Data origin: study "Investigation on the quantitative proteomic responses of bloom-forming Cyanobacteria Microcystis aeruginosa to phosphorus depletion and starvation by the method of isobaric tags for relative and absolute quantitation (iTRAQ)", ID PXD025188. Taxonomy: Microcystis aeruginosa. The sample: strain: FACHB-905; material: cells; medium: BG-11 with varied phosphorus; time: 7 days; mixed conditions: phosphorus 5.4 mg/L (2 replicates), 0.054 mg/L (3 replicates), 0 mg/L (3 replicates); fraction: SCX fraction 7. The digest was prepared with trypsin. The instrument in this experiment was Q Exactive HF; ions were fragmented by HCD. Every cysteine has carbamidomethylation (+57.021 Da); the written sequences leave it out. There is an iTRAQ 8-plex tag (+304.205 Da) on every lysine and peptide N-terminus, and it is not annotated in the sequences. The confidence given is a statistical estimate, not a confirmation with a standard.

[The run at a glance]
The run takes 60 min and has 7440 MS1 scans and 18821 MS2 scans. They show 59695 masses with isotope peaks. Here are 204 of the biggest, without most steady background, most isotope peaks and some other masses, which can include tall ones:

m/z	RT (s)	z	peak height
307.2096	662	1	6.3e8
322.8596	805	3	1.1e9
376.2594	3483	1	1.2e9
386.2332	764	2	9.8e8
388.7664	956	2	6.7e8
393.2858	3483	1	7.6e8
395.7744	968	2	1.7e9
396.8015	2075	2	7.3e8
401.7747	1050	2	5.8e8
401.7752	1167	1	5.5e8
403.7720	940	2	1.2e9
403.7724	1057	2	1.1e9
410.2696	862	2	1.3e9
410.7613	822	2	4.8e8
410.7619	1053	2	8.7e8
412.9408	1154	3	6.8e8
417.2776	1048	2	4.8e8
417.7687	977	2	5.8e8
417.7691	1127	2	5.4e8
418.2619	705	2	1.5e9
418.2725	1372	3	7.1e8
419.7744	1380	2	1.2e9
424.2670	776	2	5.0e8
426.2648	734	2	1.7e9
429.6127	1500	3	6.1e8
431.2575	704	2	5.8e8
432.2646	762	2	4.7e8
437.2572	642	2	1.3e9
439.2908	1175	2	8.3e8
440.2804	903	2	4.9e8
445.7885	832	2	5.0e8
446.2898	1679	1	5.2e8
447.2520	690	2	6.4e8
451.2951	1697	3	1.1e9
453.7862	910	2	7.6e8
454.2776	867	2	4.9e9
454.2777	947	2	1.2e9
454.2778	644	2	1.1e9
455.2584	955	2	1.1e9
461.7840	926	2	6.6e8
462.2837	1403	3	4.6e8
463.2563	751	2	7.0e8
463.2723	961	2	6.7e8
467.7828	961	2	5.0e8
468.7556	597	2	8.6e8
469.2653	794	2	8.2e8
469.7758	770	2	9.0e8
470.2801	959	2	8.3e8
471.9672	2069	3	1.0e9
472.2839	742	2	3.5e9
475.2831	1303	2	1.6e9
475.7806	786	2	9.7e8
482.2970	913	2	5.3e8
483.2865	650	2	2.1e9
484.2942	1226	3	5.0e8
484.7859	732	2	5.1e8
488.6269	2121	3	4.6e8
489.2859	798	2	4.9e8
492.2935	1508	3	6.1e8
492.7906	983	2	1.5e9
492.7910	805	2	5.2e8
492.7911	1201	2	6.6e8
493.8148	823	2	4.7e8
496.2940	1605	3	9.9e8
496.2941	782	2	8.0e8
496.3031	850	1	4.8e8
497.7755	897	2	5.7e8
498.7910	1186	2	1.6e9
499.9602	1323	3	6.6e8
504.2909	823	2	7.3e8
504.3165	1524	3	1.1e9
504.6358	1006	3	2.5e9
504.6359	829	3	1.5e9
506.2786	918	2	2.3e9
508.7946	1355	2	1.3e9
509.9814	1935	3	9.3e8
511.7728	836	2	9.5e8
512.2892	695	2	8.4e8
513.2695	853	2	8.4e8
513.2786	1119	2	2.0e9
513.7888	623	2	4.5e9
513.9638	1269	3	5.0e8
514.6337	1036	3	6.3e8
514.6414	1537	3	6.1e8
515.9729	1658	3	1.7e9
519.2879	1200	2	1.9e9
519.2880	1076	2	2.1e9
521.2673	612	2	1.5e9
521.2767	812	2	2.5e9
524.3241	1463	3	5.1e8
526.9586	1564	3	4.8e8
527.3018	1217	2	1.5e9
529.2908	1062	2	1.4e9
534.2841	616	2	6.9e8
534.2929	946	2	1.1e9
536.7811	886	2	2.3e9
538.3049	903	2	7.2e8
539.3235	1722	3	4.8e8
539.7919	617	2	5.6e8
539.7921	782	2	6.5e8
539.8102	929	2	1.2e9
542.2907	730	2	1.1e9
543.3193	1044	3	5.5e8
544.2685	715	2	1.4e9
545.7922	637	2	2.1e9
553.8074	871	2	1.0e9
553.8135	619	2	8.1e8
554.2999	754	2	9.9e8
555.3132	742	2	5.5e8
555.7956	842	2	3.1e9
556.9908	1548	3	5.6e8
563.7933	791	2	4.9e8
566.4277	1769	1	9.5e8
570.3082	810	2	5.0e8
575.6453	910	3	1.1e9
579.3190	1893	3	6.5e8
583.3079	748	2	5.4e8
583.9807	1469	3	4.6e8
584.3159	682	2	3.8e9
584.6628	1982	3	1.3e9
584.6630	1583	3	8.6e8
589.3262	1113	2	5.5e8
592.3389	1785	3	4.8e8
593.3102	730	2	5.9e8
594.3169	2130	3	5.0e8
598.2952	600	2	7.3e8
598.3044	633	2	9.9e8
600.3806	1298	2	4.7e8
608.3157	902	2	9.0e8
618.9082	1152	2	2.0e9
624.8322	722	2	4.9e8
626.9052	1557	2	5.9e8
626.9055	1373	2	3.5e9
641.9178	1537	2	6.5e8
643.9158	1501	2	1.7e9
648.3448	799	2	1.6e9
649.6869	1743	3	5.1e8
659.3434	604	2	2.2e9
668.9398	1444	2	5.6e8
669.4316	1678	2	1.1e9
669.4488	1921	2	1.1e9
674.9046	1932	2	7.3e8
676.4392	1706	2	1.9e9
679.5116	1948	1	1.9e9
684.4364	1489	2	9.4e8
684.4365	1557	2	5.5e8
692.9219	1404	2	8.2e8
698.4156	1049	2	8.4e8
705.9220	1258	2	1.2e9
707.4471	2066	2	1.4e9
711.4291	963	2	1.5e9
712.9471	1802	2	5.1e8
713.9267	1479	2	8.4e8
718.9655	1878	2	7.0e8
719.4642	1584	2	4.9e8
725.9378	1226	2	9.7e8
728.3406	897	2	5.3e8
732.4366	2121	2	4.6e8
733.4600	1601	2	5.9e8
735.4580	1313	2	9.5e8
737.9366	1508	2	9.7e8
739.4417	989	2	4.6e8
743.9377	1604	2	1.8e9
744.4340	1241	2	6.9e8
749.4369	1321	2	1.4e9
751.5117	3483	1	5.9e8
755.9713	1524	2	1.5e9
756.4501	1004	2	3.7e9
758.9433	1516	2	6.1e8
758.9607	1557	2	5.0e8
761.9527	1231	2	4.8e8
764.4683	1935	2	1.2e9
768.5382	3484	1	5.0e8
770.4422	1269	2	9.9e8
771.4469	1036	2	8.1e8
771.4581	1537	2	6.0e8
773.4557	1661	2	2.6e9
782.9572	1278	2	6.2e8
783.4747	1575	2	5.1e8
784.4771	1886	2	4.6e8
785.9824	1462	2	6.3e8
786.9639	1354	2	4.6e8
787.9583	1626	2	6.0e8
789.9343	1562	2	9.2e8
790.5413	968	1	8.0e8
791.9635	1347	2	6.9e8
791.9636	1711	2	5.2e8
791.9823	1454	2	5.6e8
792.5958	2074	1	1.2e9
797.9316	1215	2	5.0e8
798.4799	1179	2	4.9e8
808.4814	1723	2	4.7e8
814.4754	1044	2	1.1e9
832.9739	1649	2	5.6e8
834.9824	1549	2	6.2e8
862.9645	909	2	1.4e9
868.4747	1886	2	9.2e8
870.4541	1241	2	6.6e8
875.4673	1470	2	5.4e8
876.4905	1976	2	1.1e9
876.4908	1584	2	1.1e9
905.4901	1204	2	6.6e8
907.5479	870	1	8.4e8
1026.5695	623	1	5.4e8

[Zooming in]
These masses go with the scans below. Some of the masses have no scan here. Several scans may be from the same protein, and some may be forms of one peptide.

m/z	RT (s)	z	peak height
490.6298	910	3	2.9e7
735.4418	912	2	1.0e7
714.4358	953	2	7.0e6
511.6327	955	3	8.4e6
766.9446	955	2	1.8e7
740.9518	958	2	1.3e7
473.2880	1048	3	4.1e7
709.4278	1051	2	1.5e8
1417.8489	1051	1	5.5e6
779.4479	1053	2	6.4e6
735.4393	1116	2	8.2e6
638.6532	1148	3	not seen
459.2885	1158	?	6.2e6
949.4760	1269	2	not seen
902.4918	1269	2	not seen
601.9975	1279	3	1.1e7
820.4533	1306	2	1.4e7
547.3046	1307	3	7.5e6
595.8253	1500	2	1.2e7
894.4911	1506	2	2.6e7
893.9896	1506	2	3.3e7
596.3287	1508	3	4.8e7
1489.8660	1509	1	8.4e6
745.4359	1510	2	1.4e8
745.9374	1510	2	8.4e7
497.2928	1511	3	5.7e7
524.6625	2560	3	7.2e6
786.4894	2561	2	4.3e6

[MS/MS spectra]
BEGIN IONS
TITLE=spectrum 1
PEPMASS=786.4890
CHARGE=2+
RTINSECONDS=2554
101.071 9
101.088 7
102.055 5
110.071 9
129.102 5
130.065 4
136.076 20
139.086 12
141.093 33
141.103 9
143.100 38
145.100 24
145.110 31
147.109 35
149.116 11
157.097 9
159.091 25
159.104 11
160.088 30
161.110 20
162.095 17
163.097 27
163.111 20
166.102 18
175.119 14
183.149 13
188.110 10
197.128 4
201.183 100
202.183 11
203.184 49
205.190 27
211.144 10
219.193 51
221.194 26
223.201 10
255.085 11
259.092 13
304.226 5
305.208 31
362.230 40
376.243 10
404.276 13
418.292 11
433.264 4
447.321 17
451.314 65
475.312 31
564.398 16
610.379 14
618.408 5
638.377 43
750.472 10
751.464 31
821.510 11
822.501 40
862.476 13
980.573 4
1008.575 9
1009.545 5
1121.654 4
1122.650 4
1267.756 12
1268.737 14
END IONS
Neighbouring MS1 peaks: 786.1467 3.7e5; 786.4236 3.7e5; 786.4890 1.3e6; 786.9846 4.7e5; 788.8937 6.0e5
Annotated peaks: 451.314 y(1) +K, 564.398 y(2) +L, 750.472 y(3) +W, 821.510 y(4) +A, 362.230 b(1) +G, 475.312 b(2) +L, 638.377 b(3) +Y, 751.464 b(4) +L, 822.501 b(5) +A, 1008.575 b(6) +W, 1121.654 b(7) +L, 447.321 a(2), 610.379 a(3), 980.573 a(6), 136.076 imm(Y), 159.091 imm(W), 305.208 intact tag, 1122.650 b(7) isotope
Peptide call: GLYLAWLK
Confidence in the match: 99%

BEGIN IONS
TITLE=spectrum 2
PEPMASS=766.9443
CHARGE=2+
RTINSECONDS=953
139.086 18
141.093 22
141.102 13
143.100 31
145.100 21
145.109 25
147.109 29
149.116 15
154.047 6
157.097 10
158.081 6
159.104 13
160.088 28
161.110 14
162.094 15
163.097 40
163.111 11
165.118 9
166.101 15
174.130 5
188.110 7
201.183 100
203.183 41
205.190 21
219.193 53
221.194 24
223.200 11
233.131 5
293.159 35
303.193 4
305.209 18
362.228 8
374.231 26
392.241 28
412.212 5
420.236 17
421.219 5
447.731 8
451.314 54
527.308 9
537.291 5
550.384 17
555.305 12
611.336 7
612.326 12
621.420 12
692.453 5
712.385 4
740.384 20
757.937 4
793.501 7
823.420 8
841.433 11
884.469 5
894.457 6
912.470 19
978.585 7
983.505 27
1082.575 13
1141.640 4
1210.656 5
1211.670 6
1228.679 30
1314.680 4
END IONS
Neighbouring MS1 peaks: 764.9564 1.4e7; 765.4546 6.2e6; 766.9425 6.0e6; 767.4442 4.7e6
Annotated peaks: 451.314 y(1) +K, 550.384 y(2) +V, 621.420 y(3) +A, 692.453 y(4) +A, 793.501 y(5) +T, 978.585 y(7) +GQ, 1141.640 y(8) +Y, 392.241 b(1) +S, 555.305 b(2) +Y, 612.326 b(3) +G, 740.384 b(4) +Q, 841.433 b(5) +T, 912.470 b(6) +A, 983.505 b(7) +A, 1082.575 b(8) +V, 537.291 b(2)-H2O, 823.420 b(5)-H2O, 894.457 b(6)-H2O, 527.308 a(2), 712.385 a(4), 884.469 a(6), 757.937 p-H2O^2+, 305.209 intact tag
Peptide call: SYGQTAAVK
Confidence in the match: 99%

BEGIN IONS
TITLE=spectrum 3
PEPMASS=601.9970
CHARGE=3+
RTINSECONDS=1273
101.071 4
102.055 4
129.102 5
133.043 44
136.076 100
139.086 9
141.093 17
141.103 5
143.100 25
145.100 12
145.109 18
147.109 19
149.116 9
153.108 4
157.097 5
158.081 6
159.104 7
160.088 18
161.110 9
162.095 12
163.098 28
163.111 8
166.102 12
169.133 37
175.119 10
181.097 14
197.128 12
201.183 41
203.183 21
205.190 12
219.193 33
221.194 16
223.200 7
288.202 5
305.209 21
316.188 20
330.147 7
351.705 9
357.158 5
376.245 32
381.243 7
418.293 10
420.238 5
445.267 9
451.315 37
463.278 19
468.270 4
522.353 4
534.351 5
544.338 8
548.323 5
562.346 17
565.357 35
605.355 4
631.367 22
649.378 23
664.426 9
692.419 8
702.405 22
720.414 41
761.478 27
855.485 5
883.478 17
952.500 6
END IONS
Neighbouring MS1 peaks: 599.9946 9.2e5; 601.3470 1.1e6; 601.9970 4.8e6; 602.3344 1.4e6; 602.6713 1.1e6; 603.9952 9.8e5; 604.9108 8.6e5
Annotated peaks: 451.315 y(1) +K, 565.357 y(2) +N, 664.426 y(3) +V, 761.478 y(4) +P, 381.243 y(4)^2+, 376.245 b(1) +A, 463.278 b(2) +S, 562.346 b(3) +V, 649.378 b(4) +S, 720.414 b(5) +A, 883.478 b(6) +Y, 445.267 b(2)-H2O, 544.338 b(3)-H2O, 631.367 b(4)-H2O, 702.405 b(5)-H2O, 534.351 a(3), 692.419 a(5), 855.485 a(6), 169.133 internal PV-CO, 197.128 internal PV, 357.158 internal CPV, 133.043 imm(C(cam)), 136.076 imm(Y), 305.209 intact tag
Peptide call: ASVSAYCPVNK
Confidence in the match: 99%

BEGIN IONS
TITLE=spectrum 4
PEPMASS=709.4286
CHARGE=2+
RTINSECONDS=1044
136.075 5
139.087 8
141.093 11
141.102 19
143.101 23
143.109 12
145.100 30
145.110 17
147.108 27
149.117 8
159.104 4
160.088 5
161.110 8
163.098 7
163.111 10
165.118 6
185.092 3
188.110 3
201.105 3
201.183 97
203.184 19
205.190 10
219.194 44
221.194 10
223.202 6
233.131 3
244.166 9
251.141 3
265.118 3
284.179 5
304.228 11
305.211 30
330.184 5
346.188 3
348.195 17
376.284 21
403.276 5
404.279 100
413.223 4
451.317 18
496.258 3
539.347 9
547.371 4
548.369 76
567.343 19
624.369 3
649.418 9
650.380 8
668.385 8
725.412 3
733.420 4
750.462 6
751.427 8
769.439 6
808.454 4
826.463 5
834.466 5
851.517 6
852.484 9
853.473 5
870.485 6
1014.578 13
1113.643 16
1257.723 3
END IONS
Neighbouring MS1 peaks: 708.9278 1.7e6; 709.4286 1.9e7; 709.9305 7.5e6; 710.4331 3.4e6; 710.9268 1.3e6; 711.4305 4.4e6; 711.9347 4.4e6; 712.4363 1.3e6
Annotated peaks: 451.317 y(1) +K, 548.369 y(2) +P, 649.418 y(3) +T, 750.462 y(4) +T, 851.517 y(5) +T, 1014.578 y(6) +Y, 404.279 b(1) +V, 567.343 b(2) +Y, 668.385 b(3) +T, 769.439 b(4) +T, 870.485 b(5) +T, 650.380 b(3)-H2O, 751.427 b(4)-H2O, 852.484 b(5)-H2O, 376.284 a(1), 539.347 a(2), 136.075 imm(Y), 305.211 intact tag
Peptide call: VYTTTPK
Confidence in the match: 99%

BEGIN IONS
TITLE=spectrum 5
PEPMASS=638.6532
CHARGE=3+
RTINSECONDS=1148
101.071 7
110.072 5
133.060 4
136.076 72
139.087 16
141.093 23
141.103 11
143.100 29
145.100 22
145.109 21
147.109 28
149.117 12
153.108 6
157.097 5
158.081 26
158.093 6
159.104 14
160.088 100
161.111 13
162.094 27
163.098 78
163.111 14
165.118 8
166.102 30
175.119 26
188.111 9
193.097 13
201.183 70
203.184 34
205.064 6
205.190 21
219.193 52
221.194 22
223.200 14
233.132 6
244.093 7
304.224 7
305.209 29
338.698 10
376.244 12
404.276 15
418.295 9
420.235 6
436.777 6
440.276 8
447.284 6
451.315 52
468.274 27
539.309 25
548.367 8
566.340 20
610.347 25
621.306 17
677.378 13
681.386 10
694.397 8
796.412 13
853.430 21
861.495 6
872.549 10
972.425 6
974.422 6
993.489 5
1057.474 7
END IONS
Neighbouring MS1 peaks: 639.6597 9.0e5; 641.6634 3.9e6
Annotated peaks: 451.315 y(1) +K, 566.340 y(2) +D, 694.397 y(3) +Q, 468.274 b(1) +Y, 539.309 b(2) +A, 610.347 b(3) +A, 681.386 b(4) +A, 796.412 b(5) +N(+0.98), 853.430 b(6) +G, 1057.474 b(8) +M(+15.99)G, 677.378 y(3)-NH3, 338.698 y(3)-H2O^2+, 420.235 y(4)-H2O^2+, 993.489 b(8)-CH4SO, 440.276 a(1), 244.093 internal AN(+0.98)G, 101.071 imm(Q), 136.076 imm(Y), 305.209 intact tag
Peptide call: YAAAN(+0.98)GM(+15.99)GYQDK
Confidence in the match: 99%

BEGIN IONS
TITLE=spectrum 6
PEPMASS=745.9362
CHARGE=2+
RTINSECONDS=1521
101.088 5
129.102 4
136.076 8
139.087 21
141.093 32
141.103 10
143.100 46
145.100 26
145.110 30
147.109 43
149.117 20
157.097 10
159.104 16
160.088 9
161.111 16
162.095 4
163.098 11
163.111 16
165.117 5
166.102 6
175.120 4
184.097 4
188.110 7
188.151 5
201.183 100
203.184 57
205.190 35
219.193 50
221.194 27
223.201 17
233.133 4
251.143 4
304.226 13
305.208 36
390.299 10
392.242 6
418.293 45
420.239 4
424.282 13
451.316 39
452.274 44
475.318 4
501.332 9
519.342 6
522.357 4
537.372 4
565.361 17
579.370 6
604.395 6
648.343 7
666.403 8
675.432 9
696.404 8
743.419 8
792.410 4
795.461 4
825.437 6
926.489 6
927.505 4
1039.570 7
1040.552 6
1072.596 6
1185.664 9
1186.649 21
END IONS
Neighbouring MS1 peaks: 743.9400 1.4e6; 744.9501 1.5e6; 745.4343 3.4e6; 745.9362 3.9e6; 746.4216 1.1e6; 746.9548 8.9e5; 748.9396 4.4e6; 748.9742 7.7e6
Annotated peaks: 451.316 y(1) +K, 743.419 y(3) +YE, 418.293 b(1) +I, 519.342 b(2) +T, 1039.570 b(6), 501.332 b(2)-H2O, 390.299 a(1), 136.076 imm(Y)
Peptide call: ITIDYEK picked at isotope +1
Confidence in the match: 30%

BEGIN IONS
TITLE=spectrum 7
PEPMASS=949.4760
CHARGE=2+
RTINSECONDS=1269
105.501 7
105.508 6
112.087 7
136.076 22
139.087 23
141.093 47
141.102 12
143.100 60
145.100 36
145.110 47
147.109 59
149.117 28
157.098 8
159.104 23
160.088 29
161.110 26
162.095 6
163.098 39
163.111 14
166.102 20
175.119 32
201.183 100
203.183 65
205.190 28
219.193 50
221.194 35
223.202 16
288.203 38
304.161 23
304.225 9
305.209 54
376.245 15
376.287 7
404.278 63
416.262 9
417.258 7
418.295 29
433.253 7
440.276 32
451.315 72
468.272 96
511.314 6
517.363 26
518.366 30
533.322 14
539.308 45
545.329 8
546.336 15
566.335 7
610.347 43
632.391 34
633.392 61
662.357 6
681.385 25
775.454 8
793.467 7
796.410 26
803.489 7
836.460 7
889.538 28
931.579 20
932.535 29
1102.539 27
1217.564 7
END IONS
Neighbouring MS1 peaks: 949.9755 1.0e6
Against scan 5, the neutral mass is about 16.00 Da lighter. Shared peaks include that scan's b(1), b(2), b(3), b(4), b(5), y(1) and y(2).
Annotated peaks: 451.315 y(1) +K, 566.335 y(2) +D, 1102.539 y(7), 1217.564 y(8) +N(+0.98), 468.272 b(1) +Y, 539.308 b(2) +A, 610.347 b(3) +A, 681.385 b(4) +A, 796.410 b(5) +N(+0.98), 440.276 a(1), 511.314 a(2), 136.076 imm(Y), 305.209 intact tag
Peptide call: YAAAN(+0.98)GMGYQDK
Confidence in the match: 99%

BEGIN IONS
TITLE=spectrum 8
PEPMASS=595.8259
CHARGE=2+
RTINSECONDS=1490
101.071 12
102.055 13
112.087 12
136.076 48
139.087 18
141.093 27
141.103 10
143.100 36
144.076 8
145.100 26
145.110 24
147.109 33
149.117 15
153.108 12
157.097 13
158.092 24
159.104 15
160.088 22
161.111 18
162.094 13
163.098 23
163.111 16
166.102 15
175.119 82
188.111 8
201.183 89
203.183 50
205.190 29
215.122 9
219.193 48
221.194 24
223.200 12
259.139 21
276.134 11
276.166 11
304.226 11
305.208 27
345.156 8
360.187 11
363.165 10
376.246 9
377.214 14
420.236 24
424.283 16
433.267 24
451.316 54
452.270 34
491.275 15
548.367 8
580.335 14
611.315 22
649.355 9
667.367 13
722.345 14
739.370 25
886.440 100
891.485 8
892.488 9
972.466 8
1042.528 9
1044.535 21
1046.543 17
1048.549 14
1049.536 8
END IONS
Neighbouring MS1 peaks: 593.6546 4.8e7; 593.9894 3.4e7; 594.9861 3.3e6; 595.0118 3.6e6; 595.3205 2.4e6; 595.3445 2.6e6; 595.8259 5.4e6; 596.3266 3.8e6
Annotated peaks: 175.119 y(1) +R, 276.166 y(2) +T, 377.214 y(3) +T, 611.315 y(5) +SF, 739.370 y(6) +Q, 580.335 b(2) +FQ, 667.367 b(3) +S, 158.092 y(1)-NH3, 259.139 y(2)-NH3, 360.187 y(3)-NH3, 722.345 y(6)-NH3, 649.355 b(3)-H2O, 424.283 a(1), 101.071 imm(Q), 112.087 imm(R-NH3)
Peptide call: FQSFTTR
Confidence in the match: 99%

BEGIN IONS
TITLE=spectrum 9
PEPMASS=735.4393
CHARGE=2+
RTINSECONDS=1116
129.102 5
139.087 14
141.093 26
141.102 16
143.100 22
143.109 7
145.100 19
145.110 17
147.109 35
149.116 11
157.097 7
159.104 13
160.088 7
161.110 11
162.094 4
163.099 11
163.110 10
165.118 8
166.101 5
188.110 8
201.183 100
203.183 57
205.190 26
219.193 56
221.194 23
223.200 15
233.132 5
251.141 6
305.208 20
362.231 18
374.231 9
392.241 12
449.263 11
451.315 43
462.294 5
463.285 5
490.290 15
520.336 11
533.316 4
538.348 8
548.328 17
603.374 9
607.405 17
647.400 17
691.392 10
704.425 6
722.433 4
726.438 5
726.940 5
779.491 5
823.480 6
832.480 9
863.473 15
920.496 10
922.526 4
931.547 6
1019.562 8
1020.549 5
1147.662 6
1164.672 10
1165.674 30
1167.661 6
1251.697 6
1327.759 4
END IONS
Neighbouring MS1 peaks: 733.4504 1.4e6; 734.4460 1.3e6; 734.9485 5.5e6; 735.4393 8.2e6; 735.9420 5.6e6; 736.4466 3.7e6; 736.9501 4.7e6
Annotated peaks: 451.315 y(1) +K, 607.405 y(3) +GV, 779.491 y(5) +AT, 362.231 b(1) +G, 463.285 b(2) +T, 691.392 b(4) +LD, 863.473 b(6) +AT, 920.496 b(7) +G, 1019.562 b(8) +V, 726.438 p-H2O^2+, 726.940 p-H2O^2+ isotope
Peptide call: GTLDATGVK
Confidence in the match: 98%

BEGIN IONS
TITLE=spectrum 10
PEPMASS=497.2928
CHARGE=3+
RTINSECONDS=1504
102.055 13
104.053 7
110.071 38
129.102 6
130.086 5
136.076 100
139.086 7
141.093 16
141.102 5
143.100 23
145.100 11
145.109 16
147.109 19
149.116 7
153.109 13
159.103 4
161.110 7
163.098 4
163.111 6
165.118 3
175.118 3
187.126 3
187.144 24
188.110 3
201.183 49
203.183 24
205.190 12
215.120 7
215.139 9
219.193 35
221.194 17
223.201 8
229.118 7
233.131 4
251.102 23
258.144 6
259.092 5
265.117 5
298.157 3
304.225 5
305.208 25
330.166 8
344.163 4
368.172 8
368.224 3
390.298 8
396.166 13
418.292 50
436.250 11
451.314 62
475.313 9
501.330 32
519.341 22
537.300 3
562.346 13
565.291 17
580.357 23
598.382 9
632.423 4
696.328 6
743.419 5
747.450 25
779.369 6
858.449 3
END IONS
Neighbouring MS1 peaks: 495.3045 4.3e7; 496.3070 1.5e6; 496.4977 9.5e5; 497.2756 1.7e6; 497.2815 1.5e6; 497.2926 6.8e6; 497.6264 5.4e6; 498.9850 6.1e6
Annotated peaks: 451.314 y(1) +K, 580.357 y(2) +E, 743.419 y(3) +Y, 858.449 y(4) +D, 418.292 b(1) +I, 519.341 b(2) +T, 632.423 b(3) +I, 747.450 b(4) +D, 562.346 y(2)-H2O, 501.330 b(2)-H2O, 390.298 a(1), 330.166 internal TID, 102.055 imm(E), 136.076 imm(Y), 305.208 intact tag
Peptide call: ITIDYEK
Confidence in the match: 99%

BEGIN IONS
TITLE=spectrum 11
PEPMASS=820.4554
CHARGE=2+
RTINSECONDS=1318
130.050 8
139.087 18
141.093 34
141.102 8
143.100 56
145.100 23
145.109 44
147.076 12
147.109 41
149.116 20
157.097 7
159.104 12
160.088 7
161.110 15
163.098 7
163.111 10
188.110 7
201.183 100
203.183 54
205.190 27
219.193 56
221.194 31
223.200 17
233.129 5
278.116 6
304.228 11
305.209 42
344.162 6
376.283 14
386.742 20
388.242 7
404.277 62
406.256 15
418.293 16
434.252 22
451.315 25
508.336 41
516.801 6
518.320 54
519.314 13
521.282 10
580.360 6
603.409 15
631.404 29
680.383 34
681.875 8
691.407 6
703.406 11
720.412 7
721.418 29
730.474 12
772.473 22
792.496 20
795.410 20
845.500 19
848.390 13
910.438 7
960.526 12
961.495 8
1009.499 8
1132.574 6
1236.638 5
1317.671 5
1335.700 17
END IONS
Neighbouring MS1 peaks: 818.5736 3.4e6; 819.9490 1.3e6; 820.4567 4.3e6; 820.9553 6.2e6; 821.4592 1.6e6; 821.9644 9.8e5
Annotated peaks: 451.315 y(1) +K, 508.336 y(2) +G, 680.383 y(4) +GD, 795.410 y(5) +N(+0.98), 910.438 y(6) +D, 1009.499 y(7) +V, 1236.638 y(9) +NI, 404.277 b(1) +V, 518.320 b(2) +N, 631.404 b(3) +I, 730.474 b(4) +V, 845.500 b(5) +D, 960.526 b(6) +N(+0.98), 1132.574 b(8) +GD, 376.283 a(1), 603.409 a(3), 305.209 intact tag
Peptide call: VNIVDN(+0.98)GDGK
Confidence in the match: 99%

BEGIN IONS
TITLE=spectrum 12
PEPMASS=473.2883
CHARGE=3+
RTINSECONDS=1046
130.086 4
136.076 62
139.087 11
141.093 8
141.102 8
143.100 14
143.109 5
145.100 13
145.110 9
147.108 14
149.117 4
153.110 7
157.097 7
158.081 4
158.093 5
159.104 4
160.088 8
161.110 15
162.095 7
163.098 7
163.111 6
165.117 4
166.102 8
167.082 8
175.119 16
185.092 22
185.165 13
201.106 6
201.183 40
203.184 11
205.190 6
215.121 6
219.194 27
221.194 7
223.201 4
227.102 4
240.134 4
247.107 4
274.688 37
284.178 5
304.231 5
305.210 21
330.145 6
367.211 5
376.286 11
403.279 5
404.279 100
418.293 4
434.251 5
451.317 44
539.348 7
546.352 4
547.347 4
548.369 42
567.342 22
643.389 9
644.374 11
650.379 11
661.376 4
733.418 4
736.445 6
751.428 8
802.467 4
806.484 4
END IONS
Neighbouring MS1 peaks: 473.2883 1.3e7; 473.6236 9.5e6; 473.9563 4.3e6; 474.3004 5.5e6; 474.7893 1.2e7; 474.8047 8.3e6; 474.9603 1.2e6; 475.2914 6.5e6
Same neutral mass as scan 4, at another charge and at about the same time. Recurring here: scan 4's b(1), b(2), y(1) and y(2).
Annotated peaks: 451.317 y(1) +K, 548.369 y(2) +P, 274.688 y(2)^2+, 404.279 b(1) +V, 567.342 b(2) +Y, 650.379 b(3)-H2O, 751.428 b(4)-H2O, 376.286 a(1), 539.348 a(2), 136.076 imm(Y), 305.210 intact tag
Peptide call: VYTTTPK
Confidence in the match: 85%

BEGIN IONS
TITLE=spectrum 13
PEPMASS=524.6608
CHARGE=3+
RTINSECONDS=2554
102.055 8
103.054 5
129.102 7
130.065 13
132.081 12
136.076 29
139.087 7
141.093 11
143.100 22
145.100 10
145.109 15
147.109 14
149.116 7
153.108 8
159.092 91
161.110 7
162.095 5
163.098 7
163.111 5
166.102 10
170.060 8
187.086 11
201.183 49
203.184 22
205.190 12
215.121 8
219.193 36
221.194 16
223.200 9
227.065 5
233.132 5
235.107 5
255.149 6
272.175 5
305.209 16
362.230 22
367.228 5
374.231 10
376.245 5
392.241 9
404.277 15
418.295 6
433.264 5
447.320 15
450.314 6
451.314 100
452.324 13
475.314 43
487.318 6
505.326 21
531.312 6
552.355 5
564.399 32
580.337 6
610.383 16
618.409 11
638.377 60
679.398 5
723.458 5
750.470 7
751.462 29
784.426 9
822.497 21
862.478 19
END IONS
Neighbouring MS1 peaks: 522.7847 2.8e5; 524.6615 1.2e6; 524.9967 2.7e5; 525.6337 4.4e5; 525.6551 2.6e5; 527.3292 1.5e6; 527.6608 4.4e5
Same neutral mass as scan 1, in a different charge state and at about the same time. Shared peaks include scan 1's b(1), b(2), b(3), b(4), b(5), y(1), y(2) and y(3).
Annotated peaks: 451.314 y(1) +K, 564.399 y(2) +L, 750.470 y(3) +W, 362.230 b(1) +G, 475.314 b(2) +L, 638.377 b(3) +Y, 751.462 b(4) +L, 822.497 b(5) +A, 367.228 y(3)-NH3^2+, 447.320 a(2), 610.383 a(3), 136.076 imm(Y), 159.092 imm(W), 305.209 intact tag
Peptide call: GLYLAWLK
Confidence in the match: 99%

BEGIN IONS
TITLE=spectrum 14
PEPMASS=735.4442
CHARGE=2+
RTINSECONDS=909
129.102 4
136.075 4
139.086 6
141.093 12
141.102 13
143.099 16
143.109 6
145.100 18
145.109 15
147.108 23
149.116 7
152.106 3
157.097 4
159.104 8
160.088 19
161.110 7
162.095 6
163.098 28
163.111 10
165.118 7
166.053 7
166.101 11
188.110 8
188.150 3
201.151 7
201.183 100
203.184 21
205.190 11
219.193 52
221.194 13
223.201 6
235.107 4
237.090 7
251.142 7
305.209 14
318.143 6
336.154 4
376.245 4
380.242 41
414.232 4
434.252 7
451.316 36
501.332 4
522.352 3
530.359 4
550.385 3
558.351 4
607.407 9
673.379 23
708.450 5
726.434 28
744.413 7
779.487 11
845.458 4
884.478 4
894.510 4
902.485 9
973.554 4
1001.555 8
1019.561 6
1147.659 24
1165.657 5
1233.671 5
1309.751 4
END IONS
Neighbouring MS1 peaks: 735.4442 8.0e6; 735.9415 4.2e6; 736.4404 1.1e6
The same precursor as scan 9, but 3 min earlier. Shared peaks include scan 9's b(8), y(1), y(3) and y(5).
Annotated peaks: 451.316 y(1) +K, 550.385 y(2) +V, 607.407 y(3) +G, 708.450 y(4) +T, 779.487 y(5) +A, 894.510 y(6) +D, 1019.561 b(8), 558.351 b(3)-H2O, 673.379 b(4)-H2O, 744.413 b(5)-H2O, 845.458 b(6)-H2O, 902.485 b(7)-H2O, 1001.555 b(8)-H2O, 726.434 p-H2O^2+, 305.209 intact tag
Peptide call: GTLDATGVK
Confidence in the match: 99%

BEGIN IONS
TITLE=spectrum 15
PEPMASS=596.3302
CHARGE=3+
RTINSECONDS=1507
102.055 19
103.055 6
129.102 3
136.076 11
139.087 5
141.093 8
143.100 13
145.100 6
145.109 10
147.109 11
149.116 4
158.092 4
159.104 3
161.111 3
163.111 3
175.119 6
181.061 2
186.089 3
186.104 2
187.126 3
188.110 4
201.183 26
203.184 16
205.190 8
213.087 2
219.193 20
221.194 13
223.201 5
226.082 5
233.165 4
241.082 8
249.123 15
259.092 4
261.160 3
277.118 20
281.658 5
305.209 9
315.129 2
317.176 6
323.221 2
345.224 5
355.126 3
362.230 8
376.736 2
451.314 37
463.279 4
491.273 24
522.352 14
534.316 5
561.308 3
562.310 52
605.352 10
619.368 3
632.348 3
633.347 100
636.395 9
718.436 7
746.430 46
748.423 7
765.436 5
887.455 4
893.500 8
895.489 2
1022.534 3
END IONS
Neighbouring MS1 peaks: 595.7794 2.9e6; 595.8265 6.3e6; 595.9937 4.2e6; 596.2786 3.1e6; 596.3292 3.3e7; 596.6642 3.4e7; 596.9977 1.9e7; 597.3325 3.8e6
Annotated peaks: 451.314 y(1) +K, 522.352 y(2) +A, 636.395 y(3) +N, 765.436 y(4) +E, 362.230 b(1) +G, 491.273 b(2) +E, 562.310 b(3) +A, 633.347 b(4) +A, 746.430 b(5) +I, 893.500 b(6) +F, 1022.534 b(7) +E, 619.368 y(3)-NH3, 463.279 a(2), 534.316 a(3), 605.352 a(4), 718.436 a(5), 233.165 internal IF-CO, 241.082 internal EE-H2O, 249.123 internal FE-CO, 259.092 internal EE, 261.160 internal IF, 277.118 internal FE, 315.129 internal ENA, 102.055 imm(E), 305.209 intact tag
Peptide call: GEAAIFEENAK
Confidence in the match: 99%

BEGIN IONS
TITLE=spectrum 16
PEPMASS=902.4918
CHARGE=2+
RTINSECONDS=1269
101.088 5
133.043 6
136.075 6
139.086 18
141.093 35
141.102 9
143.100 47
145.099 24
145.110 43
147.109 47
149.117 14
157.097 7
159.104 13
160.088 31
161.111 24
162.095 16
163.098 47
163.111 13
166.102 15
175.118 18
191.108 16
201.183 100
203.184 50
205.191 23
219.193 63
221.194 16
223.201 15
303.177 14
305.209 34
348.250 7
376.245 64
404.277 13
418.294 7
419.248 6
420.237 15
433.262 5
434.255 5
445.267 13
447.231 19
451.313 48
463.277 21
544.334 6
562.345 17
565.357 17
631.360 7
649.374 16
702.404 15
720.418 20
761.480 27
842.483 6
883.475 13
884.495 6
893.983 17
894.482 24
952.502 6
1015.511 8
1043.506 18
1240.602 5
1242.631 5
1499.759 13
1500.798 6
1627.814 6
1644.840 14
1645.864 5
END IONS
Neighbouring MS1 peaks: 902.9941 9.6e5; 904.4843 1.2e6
The same neutral mass as scan 3, at another charge and at about the same time. Shared peaks include that scan's b(2), b(3), b(4), b(5), b(6), y(1), y(2) and y(4).
Annotated peaks: 451.313 y(1) +K, 565.357 y(2) +N, 761.480 y(4) +PV, 1242.631 y(8), 376.245 b(1) +A, 463.277 b(2) +S, 562.345 b(3) +V, 649.374 b(4) +S, 720.418 b(5) +A, 883.475 b(6) +Y, 1043.506 b(7) +C, 445.267 b(2)-H2O, 544.334 b(3)-H2O, 631.360 b(4)-H2O, 702.404 b(5)-H2O, 348.250 a(1), 1015.511 a(7), 893.983 p-NH3^2+, 133.043 imm(C(cam)), 136.075 imm(Y), 305.209 intact tag, 894.482 p-NH3^2+ isotope
Peptide call: ASVSAYCPVNK
Confidence in the match: 99%

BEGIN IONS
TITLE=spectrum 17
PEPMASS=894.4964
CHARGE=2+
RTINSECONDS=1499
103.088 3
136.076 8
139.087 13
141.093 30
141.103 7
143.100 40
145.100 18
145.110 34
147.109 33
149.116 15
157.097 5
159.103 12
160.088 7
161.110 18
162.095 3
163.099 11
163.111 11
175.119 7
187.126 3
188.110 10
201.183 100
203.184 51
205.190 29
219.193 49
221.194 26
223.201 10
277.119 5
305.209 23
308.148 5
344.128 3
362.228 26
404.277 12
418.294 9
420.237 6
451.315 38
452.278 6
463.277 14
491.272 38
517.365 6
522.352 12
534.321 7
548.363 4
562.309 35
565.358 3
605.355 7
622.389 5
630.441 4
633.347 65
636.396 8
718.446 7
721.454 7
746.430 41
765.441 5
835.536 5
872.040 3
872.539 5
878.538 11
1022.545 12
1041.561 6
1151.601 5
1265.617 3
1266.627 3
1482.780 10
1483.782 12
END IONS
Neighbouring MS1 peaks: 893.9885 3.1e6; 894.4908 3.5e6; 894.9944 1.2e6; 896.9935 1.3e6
Annotated peaks: 451.315 y(1) +K, 522.352 y(2) +A, 636.396 y(3) +N, 765.441 y(4) +E, 1041.561 y(6) +FE, 362.228 b(1) +G, 491.272 b(2) +E, 562.309 b(3) +A, 633.347 b(4) +A, 746.430 b(5) +I, 1022.545 b(7) +FE, 1151.601 b(8) +E, 1265.617 b(9) +N, 463.277 a(2), 534.321 a(3), 605.355 a(4), 305.209 intact tag, 1266.627 b(9) isotope
Peptide call: GEAAIFEENAK picked at isotope +1
Confidence in the match: 99%

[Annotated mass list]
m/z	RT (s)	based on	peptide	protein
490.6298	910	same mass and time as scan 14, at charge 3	GTLDATGVK	rpsL
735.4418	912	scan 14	GTLDATGVK	rpsL
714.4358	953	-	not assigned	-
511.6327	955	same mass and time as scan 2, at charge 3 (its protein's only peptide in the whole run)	SYGQTAAVK	ABC-transporter ATP-binding protein (B0JUA0) (rests on one peptide)
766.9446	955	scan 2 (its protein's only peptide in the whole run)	SYGQTAAVK	ABC-transporter ATP-binding protein (B0JUA0) (rests on one peptide)
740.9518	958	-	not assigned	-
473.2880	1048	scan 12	VYTTTPK	rpsL
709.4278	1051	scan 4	VYTTTPK	rpsL
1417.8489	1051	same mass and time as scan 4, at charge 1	VYTTTPK	rpsL
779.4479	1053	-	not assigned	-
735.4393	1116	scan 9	GTLDATGVK	rpsL
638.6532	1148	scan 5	YAAAN(+0.98)GM(+15.99)GYQDK	psb28
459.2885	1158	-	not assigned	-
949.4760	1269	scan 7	YAAAN(+0.98)GMGYQDK	psb28
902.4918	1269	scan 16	ASVSAYCPVNK	opcA
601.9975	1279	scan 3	ASVSAYCPVNK	opcA
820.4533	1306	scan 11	VNIVDN(+0.98)GDGK	Band 7 protein (B0JWB6)
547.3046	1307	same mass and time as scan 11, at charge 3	VNIVDN(+0.98)GDGK	Band 7 protein (B0JWB6)
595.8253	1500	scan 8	FQSFTTR	psb28
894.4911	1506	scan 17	GEAAIFEENAK picked at isotope +1	Band 7 protein (B0JWB6)
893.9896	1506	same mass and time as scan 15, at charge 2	GEAAIFEENAK	Band 7 protein (B0JWB6)
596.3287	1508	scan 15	GEAAIFEENAK	Band 7 protein (B0JWB6)
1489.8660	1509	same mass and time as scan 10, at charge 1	ITIDYEK	opcA
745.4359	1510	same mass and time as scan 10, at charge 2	ITIDYEK	opcA
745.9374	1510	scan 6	ITIDYEK picked at isotope +1 (only a guess)	opcA, if the peptide is right
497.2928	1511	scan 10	ITIDYEK	opcA
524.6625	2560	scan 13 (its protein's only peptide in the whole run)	GLYLAWLK	Uncharacterized protein (B0JGH0) (rests on one peptide)
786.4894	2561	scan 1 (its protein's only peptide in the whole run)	GLYLAWLK	Uncharacterized protein (B0JGH0) (rests on one peptide)

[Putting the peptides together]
- Scans 3, 10 and 16: 2 peptides of Glucose 6-phosphate dehydrogenase assembly protein (opcA, B0JT84). These scans cover residues 162-172 and 296-302 of its 451 residues. Scan 6 may belong here too.
- Scans 4, 9, 12 and 14: 2 peptides of Small ribosomal subunit protein uS12 (rpsL, B0JSE3). These scans cover residues 37-43 and 100-108 of its 127 residues.
- Scans 5, 7 and 8: 2 peptides of Photosystem II reaction center Psb28 protein (psb28, B0JI67). These scans cover residues 45-51 and 108-119 of its 119 residues.
- Scans 11, 15 and 17: 2 peptides of Band 7 protein (MAE_17740, B0JWB6). These scans cover residues 339-349 and 397-406 of its 444 residues.